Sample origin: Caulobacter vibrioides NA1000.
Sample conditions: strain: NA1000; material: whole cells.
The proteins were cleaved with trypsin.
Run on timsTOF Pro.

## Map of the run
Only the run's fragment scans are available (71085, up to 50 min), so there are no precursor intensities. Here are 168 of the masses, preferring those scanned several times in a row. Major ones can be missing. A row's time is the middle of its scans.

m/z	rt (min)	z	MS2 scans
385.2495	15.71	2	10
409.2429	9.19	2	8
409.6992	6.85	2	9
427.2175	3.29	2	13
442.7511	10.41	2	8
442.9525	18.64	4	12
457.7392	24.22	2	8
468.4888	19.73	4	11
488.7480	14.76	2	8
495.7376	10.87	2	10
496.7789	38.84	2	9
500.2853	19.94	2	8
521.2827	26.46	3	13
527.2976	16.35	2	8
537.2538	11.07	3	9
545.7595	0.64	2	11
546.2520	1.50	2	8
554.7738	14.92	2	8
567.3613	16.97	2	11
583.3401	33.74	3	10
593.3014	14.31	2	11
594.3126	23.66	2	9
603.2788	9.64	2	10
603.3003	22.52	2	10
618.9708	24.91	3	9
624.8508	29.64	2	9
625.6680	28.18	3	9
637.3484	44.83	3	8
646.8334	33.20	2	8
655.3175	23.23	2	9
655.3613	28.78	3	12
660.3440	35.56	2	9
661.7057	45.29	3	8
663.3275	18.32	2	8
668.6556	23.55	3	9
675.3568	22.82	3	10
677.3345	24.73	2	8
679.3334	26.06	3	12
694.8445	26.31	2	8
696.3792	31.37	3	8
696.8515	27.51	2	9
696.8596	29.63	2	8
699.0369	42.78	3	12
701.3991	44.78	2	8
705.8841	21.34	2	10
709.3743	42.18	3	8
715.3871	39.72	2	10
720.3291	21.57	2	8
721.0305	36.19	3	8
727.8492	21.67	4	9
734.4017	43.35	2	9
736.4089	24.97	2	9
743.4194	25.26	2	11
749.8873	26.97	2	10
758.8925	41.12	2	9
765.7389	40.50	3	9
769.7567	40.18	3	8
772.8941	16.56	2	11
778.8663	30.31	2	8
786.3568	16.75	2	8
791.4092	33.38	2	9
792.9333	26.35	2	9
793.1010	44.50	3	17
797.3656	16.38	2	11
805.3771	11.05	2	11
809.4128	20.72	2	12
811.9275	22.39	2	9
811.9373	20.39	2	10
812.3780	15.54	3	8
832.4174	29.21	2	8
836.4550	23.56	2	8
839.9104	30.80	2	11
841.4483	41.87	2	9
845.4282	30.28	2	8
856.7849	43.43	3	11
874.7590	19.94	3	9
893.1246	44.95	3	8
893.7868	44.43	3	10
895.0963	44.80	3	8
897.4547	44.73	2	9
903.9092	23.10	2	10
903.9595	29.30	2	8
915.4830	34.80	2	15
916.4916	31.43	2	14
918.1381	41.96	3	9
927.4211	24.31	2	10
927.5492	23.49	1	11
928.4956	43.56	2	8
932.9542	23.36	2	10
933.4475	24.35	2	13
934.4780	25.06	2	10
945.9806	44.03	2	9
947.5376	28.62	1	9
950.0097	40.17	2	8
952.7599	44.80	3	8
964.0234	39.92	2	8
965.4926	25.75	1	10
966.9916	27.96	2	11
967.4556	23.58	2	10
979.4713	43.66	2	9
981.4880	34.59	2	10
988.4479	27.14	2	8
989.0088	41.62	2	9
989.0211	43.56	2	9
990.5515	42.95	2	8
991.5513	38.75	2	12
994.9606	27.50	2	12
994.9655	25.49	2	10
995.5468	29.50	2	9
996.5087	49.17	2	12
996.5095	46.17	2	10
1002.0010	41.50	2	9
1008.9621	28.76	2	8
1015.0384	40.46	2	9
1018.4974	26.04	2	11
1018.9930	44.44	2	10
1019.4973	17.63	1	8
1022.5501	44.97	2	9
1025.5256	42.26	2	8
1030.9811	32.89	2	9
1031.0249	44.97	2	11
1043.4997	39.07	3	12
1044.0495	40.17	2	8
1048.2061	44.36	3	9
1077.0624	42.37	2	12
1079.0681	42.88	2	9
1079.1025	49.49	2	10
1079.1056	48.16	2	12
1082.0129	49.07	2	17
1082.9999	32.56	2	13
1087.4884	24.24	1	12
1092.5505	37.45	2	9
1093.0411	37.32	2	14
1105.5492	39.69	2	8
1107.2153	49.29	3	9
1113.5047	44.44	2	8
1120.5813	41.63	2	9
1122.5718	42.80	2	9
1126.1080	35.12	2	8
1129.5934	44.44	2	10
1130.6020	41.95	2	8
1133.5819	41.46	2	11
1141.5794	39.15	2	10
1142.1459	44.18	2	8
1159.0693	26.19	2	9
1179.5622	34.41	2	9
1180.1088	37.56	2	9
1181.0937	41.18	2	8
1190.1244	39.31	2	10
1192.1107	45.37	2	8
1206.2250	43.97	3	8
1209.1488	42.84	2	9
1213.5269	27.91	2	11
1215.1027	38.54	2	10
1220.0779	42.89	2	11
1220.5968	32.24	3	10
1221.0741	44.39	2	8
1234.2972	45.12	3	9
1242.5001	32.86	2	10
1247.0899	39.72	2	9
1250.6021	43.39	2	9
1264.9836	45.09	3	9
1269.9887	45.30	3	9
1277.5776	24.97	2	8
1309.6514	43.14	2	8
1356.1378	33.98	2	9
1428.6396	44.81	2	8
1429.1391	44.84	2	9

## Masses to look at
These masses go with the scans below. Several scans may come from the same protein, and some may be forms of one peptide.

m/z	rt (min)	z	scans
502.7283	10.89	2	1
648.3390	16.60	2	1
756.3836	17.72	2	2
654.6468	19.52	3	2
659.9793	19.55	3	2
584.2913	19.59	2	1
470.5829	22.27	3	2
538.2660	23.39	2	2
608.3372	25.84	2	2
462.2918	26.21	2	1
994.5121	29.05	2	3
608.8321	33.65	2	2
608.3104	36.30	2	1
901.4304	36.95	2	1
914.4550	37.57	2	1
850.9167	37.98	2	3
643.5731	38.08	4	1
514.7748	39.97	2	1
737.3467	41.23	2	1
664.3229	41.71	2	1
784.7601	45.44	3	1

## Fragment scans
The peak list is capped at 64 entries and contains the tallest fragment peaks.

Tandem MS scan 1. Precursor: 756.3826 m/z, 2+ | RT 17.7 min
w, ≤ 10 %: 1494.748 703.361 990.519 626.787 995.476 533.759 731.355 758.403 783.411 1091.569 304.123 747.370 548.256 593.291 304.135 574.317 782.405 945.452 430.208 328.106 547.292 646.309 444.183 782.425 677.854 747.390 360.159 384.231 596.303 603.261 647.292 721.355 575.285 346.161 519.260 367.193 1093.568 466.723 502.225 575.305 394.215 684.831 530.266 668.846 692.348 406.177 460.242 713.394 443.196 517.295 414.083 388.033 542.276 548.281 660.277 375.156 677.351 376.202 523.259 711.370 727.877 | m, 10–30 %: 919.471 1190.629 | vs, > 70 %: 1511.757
Putative peptide: GTYVTAHAHGAEGIK 0.99
Protein: Metallo-dependent hydrolase (CCNA_03225, A0A0H3CCS1)
Marked peaks:
517.30 y5
574.32 y6
711.37 y7
782.43 y8
919.47 y9
460.24 y9++
990.52 y10
1091.57 y11
1190.63 y12
677.35 y13++
727.88 y14++
593.29 b6
995.48 b10
533.76 b11++
626.79 b13++
668.85 y13-NH3++
304.14 b3-H2O
575.29 b6-H2O
747.37 p-H2O++
1511.76 p
346.16 int HAH
677.85 y13++ isotope

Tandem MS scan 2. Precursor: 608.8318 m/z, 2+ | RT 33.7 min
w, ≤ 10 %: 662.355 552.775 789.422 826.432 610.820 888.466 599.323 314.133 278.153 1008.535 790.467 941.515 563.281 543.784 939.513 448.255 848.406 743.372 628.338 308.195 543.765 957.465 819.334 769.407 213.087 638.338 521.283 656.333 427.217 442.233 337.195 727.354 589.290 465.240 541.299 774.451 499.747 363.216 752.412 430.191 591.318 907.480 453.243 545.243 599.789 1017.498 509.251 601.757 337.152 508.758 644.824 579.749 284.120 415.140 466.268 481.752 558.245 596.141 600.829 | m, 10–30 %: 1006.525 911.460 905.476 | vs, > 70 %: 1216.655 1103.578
Putative peptide: IPTDKVDAVMK 0.99
Protein: DUF885 domain-containing protein (CCNA_03382, A0A0H3CCY9)
Marked peaks:
278.15 y2
448.26 y4
563.28 y5
662.36 y6
905.48 y8
453.24 y8++
1006.53 y9
1103.58 y10
427.22 b4
769.41 b7
939.51 b9
543.78 y10-NH3++
1216.66 p
314.13 int PTD
541.30 int PTDKV

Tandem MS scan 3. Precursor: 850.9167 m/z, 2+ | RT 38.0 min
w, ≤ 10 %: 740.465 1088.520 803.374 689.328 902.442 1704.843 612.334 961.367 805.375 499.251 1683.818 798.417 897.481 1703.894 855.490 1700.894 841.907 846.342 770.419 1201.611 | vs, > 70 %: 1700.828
Putative peptide: AREEGMGDDPLEILR 0.60
Protein: Nicotinate-nucleotide--dimethylbenzimidazole phosphoribosyltransferase (CCNA_01367, A0A0H3C745), if the peptide is right
Marked peaks:
740.47 y6
855.49 y7
846.34 b8
961.37 b9
841.91 p-H2O++
1700.83 p
Further peaks fit a co-eluting peptide: LAGEQLWVNPDC[Carbamidomethyl]GLK [z=2] - b5 499.25, b6 612.33, y6 689.33, b7 798.42, y7 803.37, b8 897.48, y8 902.44, y9 1088.52, y10 1201.61

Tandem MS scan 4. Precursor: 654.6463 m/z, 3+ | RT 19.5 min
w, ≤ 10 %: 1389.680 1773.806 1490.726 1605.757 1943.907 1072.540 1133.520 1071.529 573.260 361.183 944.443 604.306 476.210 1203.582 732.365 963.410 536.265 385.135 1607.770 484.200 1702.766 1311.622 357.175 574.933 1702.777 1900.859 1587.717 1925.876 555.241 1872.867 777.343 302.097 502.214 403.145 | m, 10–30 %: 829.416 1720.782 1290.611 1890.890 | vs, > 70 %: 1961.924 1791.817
Putative peptide: AVADDTVSMKDPQKDADR 0.99
Protein: Ubiquinol-cytochrome c reductase iron-sulfur subunit (CCNA_00505, A0A0H3C5K1)
Marked peaks:
361.18 y3
476.21 y4
604.31 y5
732.37 y6
829.42 y7
944.44 y8
1072.54 y9
1203.58 y10
1290.61 y11
1389.68 y12
1490.73 y13
1605.76 y14
1720.78 y15
1791.82 y16
1890.89 y17
357.18 b4
1133.52 b11
1702.77 y15-H2O
1773.81 y16-H2O
1872.87 y17-H2O
555.24 b6-H2O
1961.92 p
302.10 int ADD
403.15 int ADDT

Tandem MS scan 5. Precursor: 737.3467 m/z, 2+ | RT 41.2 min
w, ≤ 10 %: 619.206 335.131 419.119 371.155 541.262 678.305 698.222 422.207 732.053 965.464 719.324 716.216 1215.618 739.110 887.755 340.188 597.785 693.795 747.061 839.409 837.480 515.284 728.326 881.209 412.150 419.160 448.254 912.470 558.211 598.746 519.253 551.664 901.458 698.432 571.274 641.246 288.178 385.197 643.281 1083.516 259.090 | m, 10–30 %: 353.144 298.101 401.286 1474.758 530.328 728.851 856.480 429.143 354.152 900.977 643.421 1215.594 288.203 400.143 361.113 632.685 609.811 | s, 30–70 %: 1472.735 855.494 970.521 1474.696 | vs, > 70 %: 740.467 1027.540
Putative peptide: EEGMGDDPLEILR 0.99
Protein: Nicotinate-nucleotide--dimethylbenzimidazole phosphoribosyltransferase (CCNA_01367, A0A0H3C745)
Marked peaks:
288.20 y2
401.29 y3
530.33 y4
643.42 y5
740.47 y6
855.49 y7
970.52 y8
1027.54 y9
1215.59 y11
259.09 b2
619.21 b6
837.48 y7-H2O
571.27 y10-NH3++
298.10 b3-H2O
429.14 b4-H2O
716.22 b7-H2O
340.19 int PLE

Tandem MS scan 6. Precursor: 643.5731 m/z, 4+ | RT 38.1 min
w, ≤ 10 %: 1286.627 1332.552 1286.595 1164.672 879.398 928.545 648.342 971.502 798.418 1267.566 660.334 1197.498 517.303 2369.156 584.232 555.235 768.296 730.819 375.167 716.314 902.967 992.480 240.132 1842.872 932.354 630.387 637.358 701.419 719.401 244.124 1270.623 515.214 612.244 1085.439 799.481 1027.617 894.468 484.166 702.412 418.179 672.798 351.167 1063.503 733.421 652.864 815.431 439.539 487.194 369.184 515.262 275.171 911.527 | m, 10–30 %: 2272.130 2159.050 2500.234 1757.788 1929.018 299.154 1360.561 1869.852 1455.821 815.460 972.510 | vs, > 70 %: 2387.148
Putative peptide: ALDLGC[Carbamidomethyl]HEGYPGHHVLNALLEQK 0.99
Protein: DUF885 domain-containing protein (CCNA_03382, A0A0H3CCY9)
Marked peaks:
275.17 y2
517.30 y4
630.39 y5
701.42 y6
815.46 y7
928.55 y8
1027.62 y9
1164.67 y10
1455.82 y13
902.97 y16++
971.50 y17++
2159.05 y19
2272.13 y20
2387.15 y21
2500.23 y22
911.53 y8-NH3
719.40 y13-H2O++
894.47 y16-NH3++
2369.16 y21-H2O
375.17 b7-H2O++
487.19 int HEGY

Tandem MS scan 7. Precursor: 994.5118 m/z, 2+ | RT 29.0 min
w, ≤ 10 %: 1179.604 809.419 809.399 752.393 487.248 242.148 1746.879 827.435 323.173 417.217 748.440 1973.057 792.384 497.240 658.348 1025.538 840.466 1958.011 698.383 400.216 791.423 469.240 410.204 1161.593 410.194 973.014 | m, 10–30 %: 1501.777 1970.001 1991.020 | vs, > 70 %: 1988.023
Putative peptide: QLASSPPQPGPTPALEQGGR 0.90
Protein: Nicotinate-nucleotide--dimethylbenzimidazole phosphoribosyltransferase (CCNA_01367, A0A0H3C745)
Marked peaks:
417.22 y4
827.44 y8
1025.54 y10
1179.60 y12
1501.78 y15
1746.88 y18
242.15 b2
400.22 b4
487.25 b5
809.42 b8
1161.59 b12
469.24 b5-H2O
792.38 b8-NH3
1988.02 p
323.17 int PPQ
410.20 int SPPQ

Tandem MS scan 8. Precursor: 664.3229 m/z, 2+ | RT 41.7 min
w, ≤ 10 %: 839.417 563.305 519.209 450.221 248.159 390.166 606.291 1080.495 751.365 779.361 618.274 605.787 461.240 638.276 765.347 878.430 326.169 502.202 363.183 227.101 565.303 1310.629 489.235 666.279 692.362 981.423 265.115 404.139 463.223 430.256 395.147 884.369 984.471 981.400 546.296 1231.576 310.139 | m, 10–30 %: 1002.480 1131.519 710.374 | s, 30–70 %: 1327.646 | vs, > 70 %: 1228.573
Putative peptide: VPEYEFLSDTK 0.99
Protein: Ubiquinol-cytochrome c reductase iron-sulfur subunit (CCNA_00505, A0A0H3C5K1)
Marked peaks:
248.16 y2
363.18 y3
450.22 y4
563.31 y5
710.37 y6
839.42 y7
1002.48 y8
1131.52 y9
1228.57 y10
326.17 b3
489.24 b4
618.27 b5
765.35 b6
878.43 b7
1080.50 b9
692.36 y6-H2O
984.47 y8-H2O
605.79 y10-H2O++
461.24 a4
1327.65 p
227.10 int PE
390.17 int PEY
519.21 int PEYE
666.28 int PEYEF
779.36 int PEYEFL
606.29 y10-H2O++ isotope

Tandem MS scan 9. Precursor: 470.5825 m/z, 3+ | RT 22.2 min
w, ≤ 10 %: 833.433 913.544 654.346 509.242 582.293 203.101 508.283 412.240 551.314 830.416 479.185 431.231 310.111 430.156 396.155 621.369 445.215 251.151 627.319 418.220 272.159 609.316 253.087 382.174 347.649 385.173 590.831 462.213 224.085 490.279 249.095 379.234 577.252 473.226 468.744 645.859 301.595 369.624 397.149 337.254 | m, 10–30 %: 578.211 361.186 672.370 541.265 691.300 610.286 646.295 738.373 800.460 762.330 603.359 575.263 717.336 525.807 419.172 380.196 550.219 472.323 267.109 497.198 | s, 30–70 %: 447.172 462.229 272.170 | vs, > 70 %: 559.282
Putative peptide: TEEHLKLPTGER 0.99
Protein: DUF885 domain-containing protein (CCNA_03382, A0A0H3CCY9)
Marked peaks:
361.19 y3
462.23 y4
559.28 y5
672.37 y6
800.46 y7
913.54 y8
525.81 y9++
497.20 b4
610.29 b5
738.37 b6
541.27 y5-H2O
654.35 y6-H2O
479.19 b4-H2O
609.32 b11-H2O++
203.10 a2
251.15 int HL
267.11 int EH
385.17 int PTGE
508.28 int EHLK
Further peaks fit a co-eluting peptide: DHGHMLAAGMDPR [z=3] - y2 272.17, b4 447.17, y5 575.26, b5 578.21, y6 646.30, b6 691.30, y7 717.34, b7 762.33, y8 830.42

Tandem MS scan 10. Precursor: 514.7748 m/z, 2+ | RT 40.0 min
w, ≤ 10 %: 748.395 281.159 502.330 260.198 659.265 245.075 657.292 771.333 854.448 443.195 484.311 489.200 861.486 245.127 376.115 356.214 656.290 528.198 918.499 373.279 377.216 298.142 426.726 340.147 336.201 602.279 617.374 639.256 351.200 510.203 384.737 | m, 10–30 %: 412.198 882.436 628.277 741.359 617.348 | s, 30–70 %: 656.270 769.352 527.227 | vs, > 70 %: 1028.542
Putative peptide: unidentified

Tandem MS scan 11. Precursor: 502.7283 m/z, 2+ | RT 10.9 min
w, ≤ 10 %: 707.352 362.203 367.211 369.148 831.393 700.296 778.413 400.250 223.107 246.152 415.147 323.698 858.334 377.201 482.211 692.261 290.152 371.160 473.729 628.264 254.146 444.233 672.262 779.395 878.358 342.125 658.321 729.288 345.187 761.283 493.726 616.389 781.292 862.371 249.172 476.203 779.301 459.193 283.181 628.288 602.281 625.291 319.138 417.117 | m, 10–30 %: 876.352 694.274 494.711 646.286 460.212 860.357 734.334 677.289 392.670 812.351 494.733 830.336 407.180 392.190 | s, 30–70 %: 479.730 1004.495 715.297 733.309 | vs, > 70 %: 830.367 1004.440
Putative peptide: no reliable match

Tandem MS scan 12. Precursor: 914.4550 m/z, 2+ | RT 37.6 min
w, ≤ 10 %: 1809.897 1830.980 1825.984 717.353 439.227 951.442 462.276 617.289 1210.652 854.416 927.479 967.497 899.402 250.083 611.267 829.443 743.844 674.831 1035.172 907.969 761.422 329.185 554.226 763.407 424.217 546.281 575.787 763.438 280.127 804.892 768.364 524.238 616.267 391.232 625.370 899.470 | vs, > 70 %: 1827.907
Putative peptide: SIEHGSLIDDEGIALMK 0.90
Protein: Metallo-dependent hydrolase (CCNA_03225, A0A0H3CCS1)
Marked peaks:
391.23 y3
462.28 y4
761.42 y7
524.24 b5
611.27 b6
674.83 b13-H2O++

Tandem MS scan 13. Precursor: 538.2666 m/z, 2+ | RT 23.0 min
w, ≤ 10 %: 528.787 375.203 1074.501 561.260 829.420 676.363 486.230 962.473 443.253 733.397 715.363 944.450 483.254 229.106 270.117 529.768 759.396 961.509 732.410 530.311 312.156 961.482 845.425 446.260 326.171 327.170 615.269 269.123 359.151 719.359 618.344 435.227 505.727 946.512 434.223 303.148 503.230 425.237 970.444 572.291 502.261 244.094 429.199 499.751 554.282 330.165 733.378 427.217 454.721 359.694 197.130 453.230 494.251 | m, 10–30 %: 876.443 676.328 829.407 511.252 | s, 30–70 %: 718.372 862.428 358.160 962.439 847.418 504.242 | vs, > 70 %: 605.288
Putative peptide: LDELTEAER 0.99
Protein: GumN superfamily protein (CCNA_00734, A0A0H3C655)
Marked peaks:
375.20 y3
504.24 y4
605.29 y5
303.15 y5++
718.37 y6
359.69 y6++
847.42 y7
962.44 y8
358.16 b3
572.29 b5
486.23 y4-H2O
829.41 y7-H2O
453.23 b4-H2O
554.28 b5-H2O
330.17 a3

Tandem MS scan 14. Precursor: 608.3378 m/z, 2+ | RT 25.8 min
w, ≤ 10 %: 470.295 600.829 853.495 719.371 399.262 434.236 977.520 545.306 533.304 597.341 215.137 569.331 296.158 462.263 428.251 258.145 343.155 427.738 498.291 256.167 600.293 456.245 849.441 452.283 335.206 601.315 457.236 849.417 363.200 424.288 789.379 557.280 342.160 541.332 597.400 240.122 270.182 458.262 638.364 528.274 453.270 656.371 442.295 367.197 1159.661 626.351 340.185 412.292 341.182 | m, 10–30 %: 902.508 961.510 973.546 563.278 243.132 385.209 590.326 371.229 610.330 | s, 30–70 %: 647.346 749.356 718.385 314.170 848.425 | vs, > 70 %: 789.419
Putative peptide: LEAIAAGGATVSR 0.99
Protein: Nicotinate-nucleotide--dimethylbenzimidazole phosphoribosyltransferase (CCNA_01367, A0A0H3C745)
Marked peaks:
462.26 y4
533.30 y5
590.33 y6
647.35 y7
718.39 y8
789.42 y9
902.51 y10
973.55 y11
243.13 b2
314.17 b3
498.29 b5
569.33 b6
626.35 b7
296.16 b3-H2O
215.14 a2
470.30 a5
541.33 a6
256.17 int AIA
385.21 int EAIA

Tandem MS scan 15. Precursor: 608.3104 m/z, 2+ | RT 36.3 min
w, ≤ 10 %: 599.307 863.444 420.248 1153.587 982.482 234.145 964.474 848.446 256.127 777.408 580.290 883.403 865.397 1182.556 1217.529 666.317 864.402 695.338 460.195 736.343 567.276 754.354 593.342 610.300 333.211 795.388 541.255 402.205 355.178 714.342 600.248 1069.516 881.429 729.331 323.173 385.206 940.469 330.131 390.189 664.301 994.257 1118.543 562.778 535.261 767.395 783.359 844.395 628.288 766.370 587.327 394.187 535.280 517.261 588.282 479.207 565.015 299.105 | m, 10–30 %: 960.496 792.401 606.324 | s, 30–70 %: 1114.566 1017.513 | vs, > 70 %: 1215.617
Putative peptide: TPGPAWWSVSK 0.99
Protein: GumN superfamily protein (CCNA_00734, A0A0H3C655)
Marked peaks:
234.15 y2
333.21 y3
420.25 y4
606.32 y5
792.40 y6
863.44 y7
960.50 y8
1017.51 y9
1114.57 y10
256.13 b3
610.30 b6
883.40 b8
982.48 b9
1069.52 b10
865.40 b8-H2O
964.47 b9-H2O
599.31 p-H2O++
1215.62 p
323.17 int PGPA
355.18 int PAW
460.20 int WWS
541.26 int PAWW
628.29 int PAWWS

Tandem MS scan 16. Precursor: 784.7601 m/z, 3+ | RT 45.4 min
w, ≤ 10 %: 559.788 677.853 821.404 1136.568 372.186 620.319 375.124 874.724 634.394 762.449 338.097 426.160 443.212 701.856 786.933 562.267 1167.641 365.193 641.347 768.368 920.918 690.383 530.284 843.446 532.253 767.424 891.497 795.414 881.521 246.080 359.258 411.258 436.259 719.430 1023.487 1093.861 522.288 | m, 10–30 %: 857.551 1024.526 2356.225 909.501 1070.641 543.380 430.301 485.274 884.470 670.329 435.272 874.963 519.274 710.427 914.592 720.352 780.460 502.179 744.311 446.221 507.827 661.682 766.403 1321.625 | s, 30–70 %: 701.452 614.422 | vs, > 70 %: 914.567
Putative peptide: QPLLSLGAEDEEGVGGVSALALVK 0.90
Protein: Nicotinate-nucleotide--dimethylbenzimidazole phosphoribosyltransferase (CCNA_01367, A0A0H3C745)
Marked peaks:
359.26 y3
430.30 y4
543.38 y5
614.42 y6
701.45 y7
857.55 y9
914.57 y10
1070.64 y12
780.46 b8
909.50 b9
1024.53 b10
522.29 b5-NH3
634.39 b6-H2O
762.45 b8-H2O
891.50 b9-H2O
1321.63 b13-H2O
411.26 int PLLS

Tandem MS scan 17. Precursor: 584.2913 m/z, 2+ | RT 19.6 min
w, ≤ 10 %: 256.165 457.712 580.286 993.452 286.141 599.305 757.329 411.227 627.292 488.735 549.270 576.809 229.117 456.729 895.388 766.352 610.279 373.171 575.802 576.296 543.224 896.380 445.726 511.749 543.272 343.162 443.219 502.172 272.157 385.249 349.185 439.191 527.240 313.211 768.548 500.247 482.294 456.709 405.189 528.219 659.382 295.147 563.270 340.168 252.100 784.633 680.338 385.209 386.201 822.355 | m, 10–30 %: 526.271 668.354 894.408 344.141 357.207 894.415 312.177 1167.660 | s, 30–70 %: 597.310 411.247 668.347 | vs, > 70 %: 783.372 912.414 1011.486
Putative peptide: GVVEDAADVHR 0.99
Protein: Metallo-dependent hydrolase (CCNA_03225, A0A0H3CCS1)
Marked peaks:
312.18 y2
411.25 y3
526.27 y4
597.31 y5
668.35 y6
783.37 y7
912.41 y8
456.71 y8++
1011.49 y9
256.17 b3
385.21 b4
757.33 b8
993.45 b10
295.15 y2-NH3
580.29 y5-NH3
766.35 y7-NH3
894.41 y8-H2O
895.39 y8-NH3
229.12 int VE
286.14 int ADV

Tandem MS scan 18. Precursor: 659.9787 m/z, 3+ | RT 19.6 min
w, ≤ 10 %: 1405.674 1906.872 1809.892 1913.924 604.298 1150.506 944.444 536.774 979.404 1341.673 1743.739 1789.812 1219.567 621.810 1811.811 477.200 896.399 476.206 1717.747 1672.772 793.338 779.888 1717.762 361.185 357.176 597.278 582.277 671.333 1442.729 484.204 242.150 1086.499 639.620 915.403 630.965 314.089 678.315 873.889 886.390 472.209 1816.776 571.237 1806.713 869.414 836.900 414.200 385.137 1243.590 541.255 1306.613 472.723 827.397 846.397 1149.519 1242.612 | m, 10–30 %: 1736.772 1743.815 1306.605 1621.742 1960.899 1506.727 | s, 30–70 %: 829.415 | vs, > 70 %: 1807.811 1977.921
Relative to scan 4, this peptide measures about 16.00 Da heavier. The peaks in common include that scan's b4, y3, y4, y5, y7 and y8. Shifted by that mass: that scan's b11 to 1149.52, y10 to 1219.57, y11 to 1306.61, y12 to 1405.67, y13 to 1506.73.
Putative peptide: AVADDTVSM[Oxidation]KDPQKDADR 0.99
Protein: Ubiquinol-cytochrome c reductase iron-sulfur subunit (CCNA_00505, A0A0H3C5K1)
Marked peaks:
361.19 y3
476.21 y4
604.30 y5
829.42 y7
944.44 y8
472.72 y8++
536.77 y9++
1219.57 y10
1306.61 y11
1405.67 y12
1506.73 y13
1621.74 y14
1736.77 y15
1807.81 y16
1906.87 y17
242.15 b3
357.18 b4
472.21 b5
1149.52 b11
1242.61 y11-CH4SO
1341.67 y12-CH4SO
1442.73 y13-CH4SO
1672.77 y15-CH4SO
1743.82 y16-CH4SO
1789.81 y16-H2O
1977.92 p

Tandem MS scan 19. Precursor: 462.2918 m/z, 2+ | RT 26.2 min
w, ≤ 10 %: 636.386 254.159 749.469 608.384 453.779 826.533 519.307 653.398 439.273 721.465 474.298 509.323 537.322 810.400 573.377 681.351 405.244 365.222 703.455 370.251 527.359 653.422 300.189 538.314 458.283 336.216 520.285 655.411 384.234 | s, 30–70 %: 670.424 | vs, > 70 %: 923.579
Putative peptide: PRPVSVLR 0.99
Protein: DUF885 domain-containing protein (CCNA_03382, A0A0H3CCY9)
Marked peaks:
474.30 y4
573.38 y5
670.42 y6
826.53 y7
254.16 b2
537.32 b5
636.39 b6
749.47 b7
370.25 y3-NH3
653.40 y6-NH3
519.31 b5-H2O
520.29 b5-NH3
509.32 a5
453.78 p-NH3++
923.58 p

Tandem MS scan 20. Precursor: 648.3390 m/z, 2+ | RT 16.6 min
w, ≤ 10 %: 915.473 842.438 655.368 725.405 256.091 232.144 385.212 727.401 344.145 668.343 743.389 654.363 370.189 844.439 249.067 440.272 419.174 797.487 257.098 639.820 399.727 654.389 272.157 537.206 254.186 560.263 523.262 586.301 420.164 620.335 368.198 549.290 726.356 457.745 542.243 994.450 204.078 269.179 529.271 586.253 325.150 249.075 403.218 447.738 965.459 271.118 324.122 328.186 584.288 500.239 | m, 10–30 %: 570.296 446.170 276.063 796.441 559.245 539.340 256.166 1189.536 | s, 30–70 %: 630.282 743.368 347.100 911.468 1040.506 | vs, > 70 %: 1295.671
Compared with scan 17, the neutral mass is about 128.10 Da heavier. The peaks in common include scan 17's b3 and b4. Shifted by that mass: that scan's y2 to 440.27 (y3 here), y3 to 539.34 (y4 here), y4 to 654.36 (y5 here), y5 to 725.41 (y6 here), y6 to 796.44 (y7 here).
Putative peptide: GVVEDAADVHRK 0.99
Protein: Metallo-dependent hydrolase (CCNA_03225, A0A0H3CCS1)
Marked peaks:
440.27 y3
539.34 y4
654.36 y5
725.41 y6
796.44 y7
911.47 y8
1040.51 y9
570.30 y10++
256.17 b3
385.21 b4
500.24 b5
639.82 p-NH3++
1295.67 p
328.19 int VVE
344.15 int VED

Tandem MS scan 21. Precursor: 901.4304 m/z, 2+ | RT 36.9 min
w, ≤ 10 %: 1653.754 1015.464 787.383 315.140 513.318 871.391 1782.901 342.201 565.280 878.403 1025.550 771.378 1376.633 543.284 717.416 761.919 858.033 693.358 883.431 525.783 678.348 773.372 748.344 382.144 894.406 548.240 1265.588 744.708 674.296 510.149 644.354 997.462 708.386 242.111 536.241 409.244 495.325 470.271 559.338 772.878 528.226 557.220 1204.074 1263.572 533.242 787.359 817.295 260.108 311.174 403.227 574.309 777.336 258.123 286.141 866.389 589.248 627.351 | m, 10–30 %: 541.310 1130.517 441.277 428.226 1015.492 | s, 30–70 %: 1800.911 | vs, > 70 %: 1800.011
Putative peptide: AWGLLMDPEQNEDRK 0.90
Protein: UPF0056 inner membrane protein (CCNA_01734, A0A0H3C8P4)
Marked peaks:
1015.49 y8
1130.52 y9
772.88 y13++
258.12 b2
315.14 b3
428.23 b4
541.31 b5
787.38 b7
771.38 y6-H2O
997.46 y8-H2O
513.32 a5

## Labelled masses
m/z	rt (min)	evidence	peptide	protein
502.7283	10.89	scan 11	no label	-
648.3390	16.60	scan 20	GVVEDAADVHRK	Metallo-dependent hydrolase (A0A0H3CCS1)
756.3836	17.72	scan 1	GTYVTAHAHGAEGIK	Metallo-dependent hydrolase (A0A0H3CCS1)
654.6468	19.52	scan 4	AVADDTVSMKDPQKDADR	Ubiquinol-cytochrome c reductase iron-sulfur subunit (A0A0H3C5K1)
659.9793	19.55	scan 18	AVADDTVSM[Oxidation]KDPQKDADR	Ubiquinol-cytochrome c reductase iron-sulfur subunit (A0A0H3C5K1)
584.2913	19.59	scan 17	GVVEDAADVHR	Metallo-dependent hydrolase (A0A0H3CCS1)
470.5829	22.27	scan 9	TEEHLKLPTGER	DUF885 domain-containing protein (A0A0H3CCY9)
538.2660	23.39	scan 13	LDELTEAER	GumN superfamily protein (A0A0H3C655)
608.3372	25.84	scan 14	LEAIAAGGATVSR	Nicotinate-nucleotide--dimethylbenzimidazole phosphoribosyltransferase (A0A0H3C745)
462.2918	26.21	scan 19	PRPVSVLR	DUF885 domain-containing protein (A0A0H3CCY9)
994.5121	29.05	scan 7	QLASSPPQPGPTPALEQGGR	Nicotinate-nucleotide--dimethylbenzimidazole phosphoribosyltransferase (A0A0H3C745)
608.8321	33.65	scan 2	IPTDKVDAVMK	DUF885 domain-containing protein (A0A0H3CCY9)
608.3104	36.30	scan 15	TPGPAWWSVSK	GumN superfamily protein (A0A0H3C655)
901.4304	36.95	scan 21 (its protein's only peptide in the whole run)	AWGLLMDPEQNEDRK	UPF0056 inner membrane protein (A0A0H3C8P4) (rests on one peptide)
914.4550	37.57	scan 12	SIEHGSLIDDEGIALMK	Metallo-dependent hydrolase (A0A0H3CCS1)
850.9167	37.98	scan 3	AREEGMGDDPLEILR (uncertain)	Nicotinate-nucleotide--dimethylbenzimidazole phosphoribosyltransferase (A0A0H3C745), if the peptide is right
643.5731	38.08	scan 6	ALDLGC[Carbamidomethyl]HEGYPGHHVLNALLEQK	DUF885 domain-containing protein (A0A0H3CCY9)
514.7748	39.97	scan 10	no label	-
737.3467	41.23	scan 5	EEGMGDDPLEILR	Nicotinate-nucleotide--dimethylbenzimidazole phosphoribosyltransferase (A0A0H3C745)
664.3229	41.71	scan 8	VPEYEFLSDTK	Ubiquinol-cytochrome c reductase iron-sulfur subunit (A0A0H3C5K1)
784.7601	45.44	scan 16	QPLLSLGAEDEEGVGGVSALALVK	Nicotinate-nucleotide--dimethylbenzimidazole phosphoribosyltransferase (A0A0H3C745)

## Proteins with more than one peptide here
- Scans 1, 12, 17 and 20: 4 peptides of Metallo-dependent hydrolase (CCNA_03225, A0A0H3CCS1). These scans cover residues 189-200, 248-262 and 271-287 of its 431 residues.
- Scans 2, 6, 9 and 19: 4 peptides of DUF885 domain-containing protein (CCNA_03382, A0A0H3CCY9). These scans cover residues 70-77, 177-187, 197-208 and 246-268 of its 433 residues.
- Scans 4, 8 and 18: 2 peptides of Ubiquinol-cytochrome c reductase iron-sulfur subunit (CCNA_00505, A0A0H3C5K1). These scans cover residues 94-111 and 169-179 of its 183 residues.
- Scans 5, 7, 14 and 16: 4 peptides of Nicotinate-nucleotide--dimethylbenzimidazole phosphoribosyltransferase (CCNA_01367, A0A0H3C745). These scans cover residues 14-33, 77-89, 185-197 and 267-290 of its 296 residues. Scan 3 may belong here too.
- Scans 13 and 15: 2 peptides of GumN superfamily protein (CCNA_00734, A0A0H3C655). These scans cover residues 37-47 and 104-112 of its 302 residues.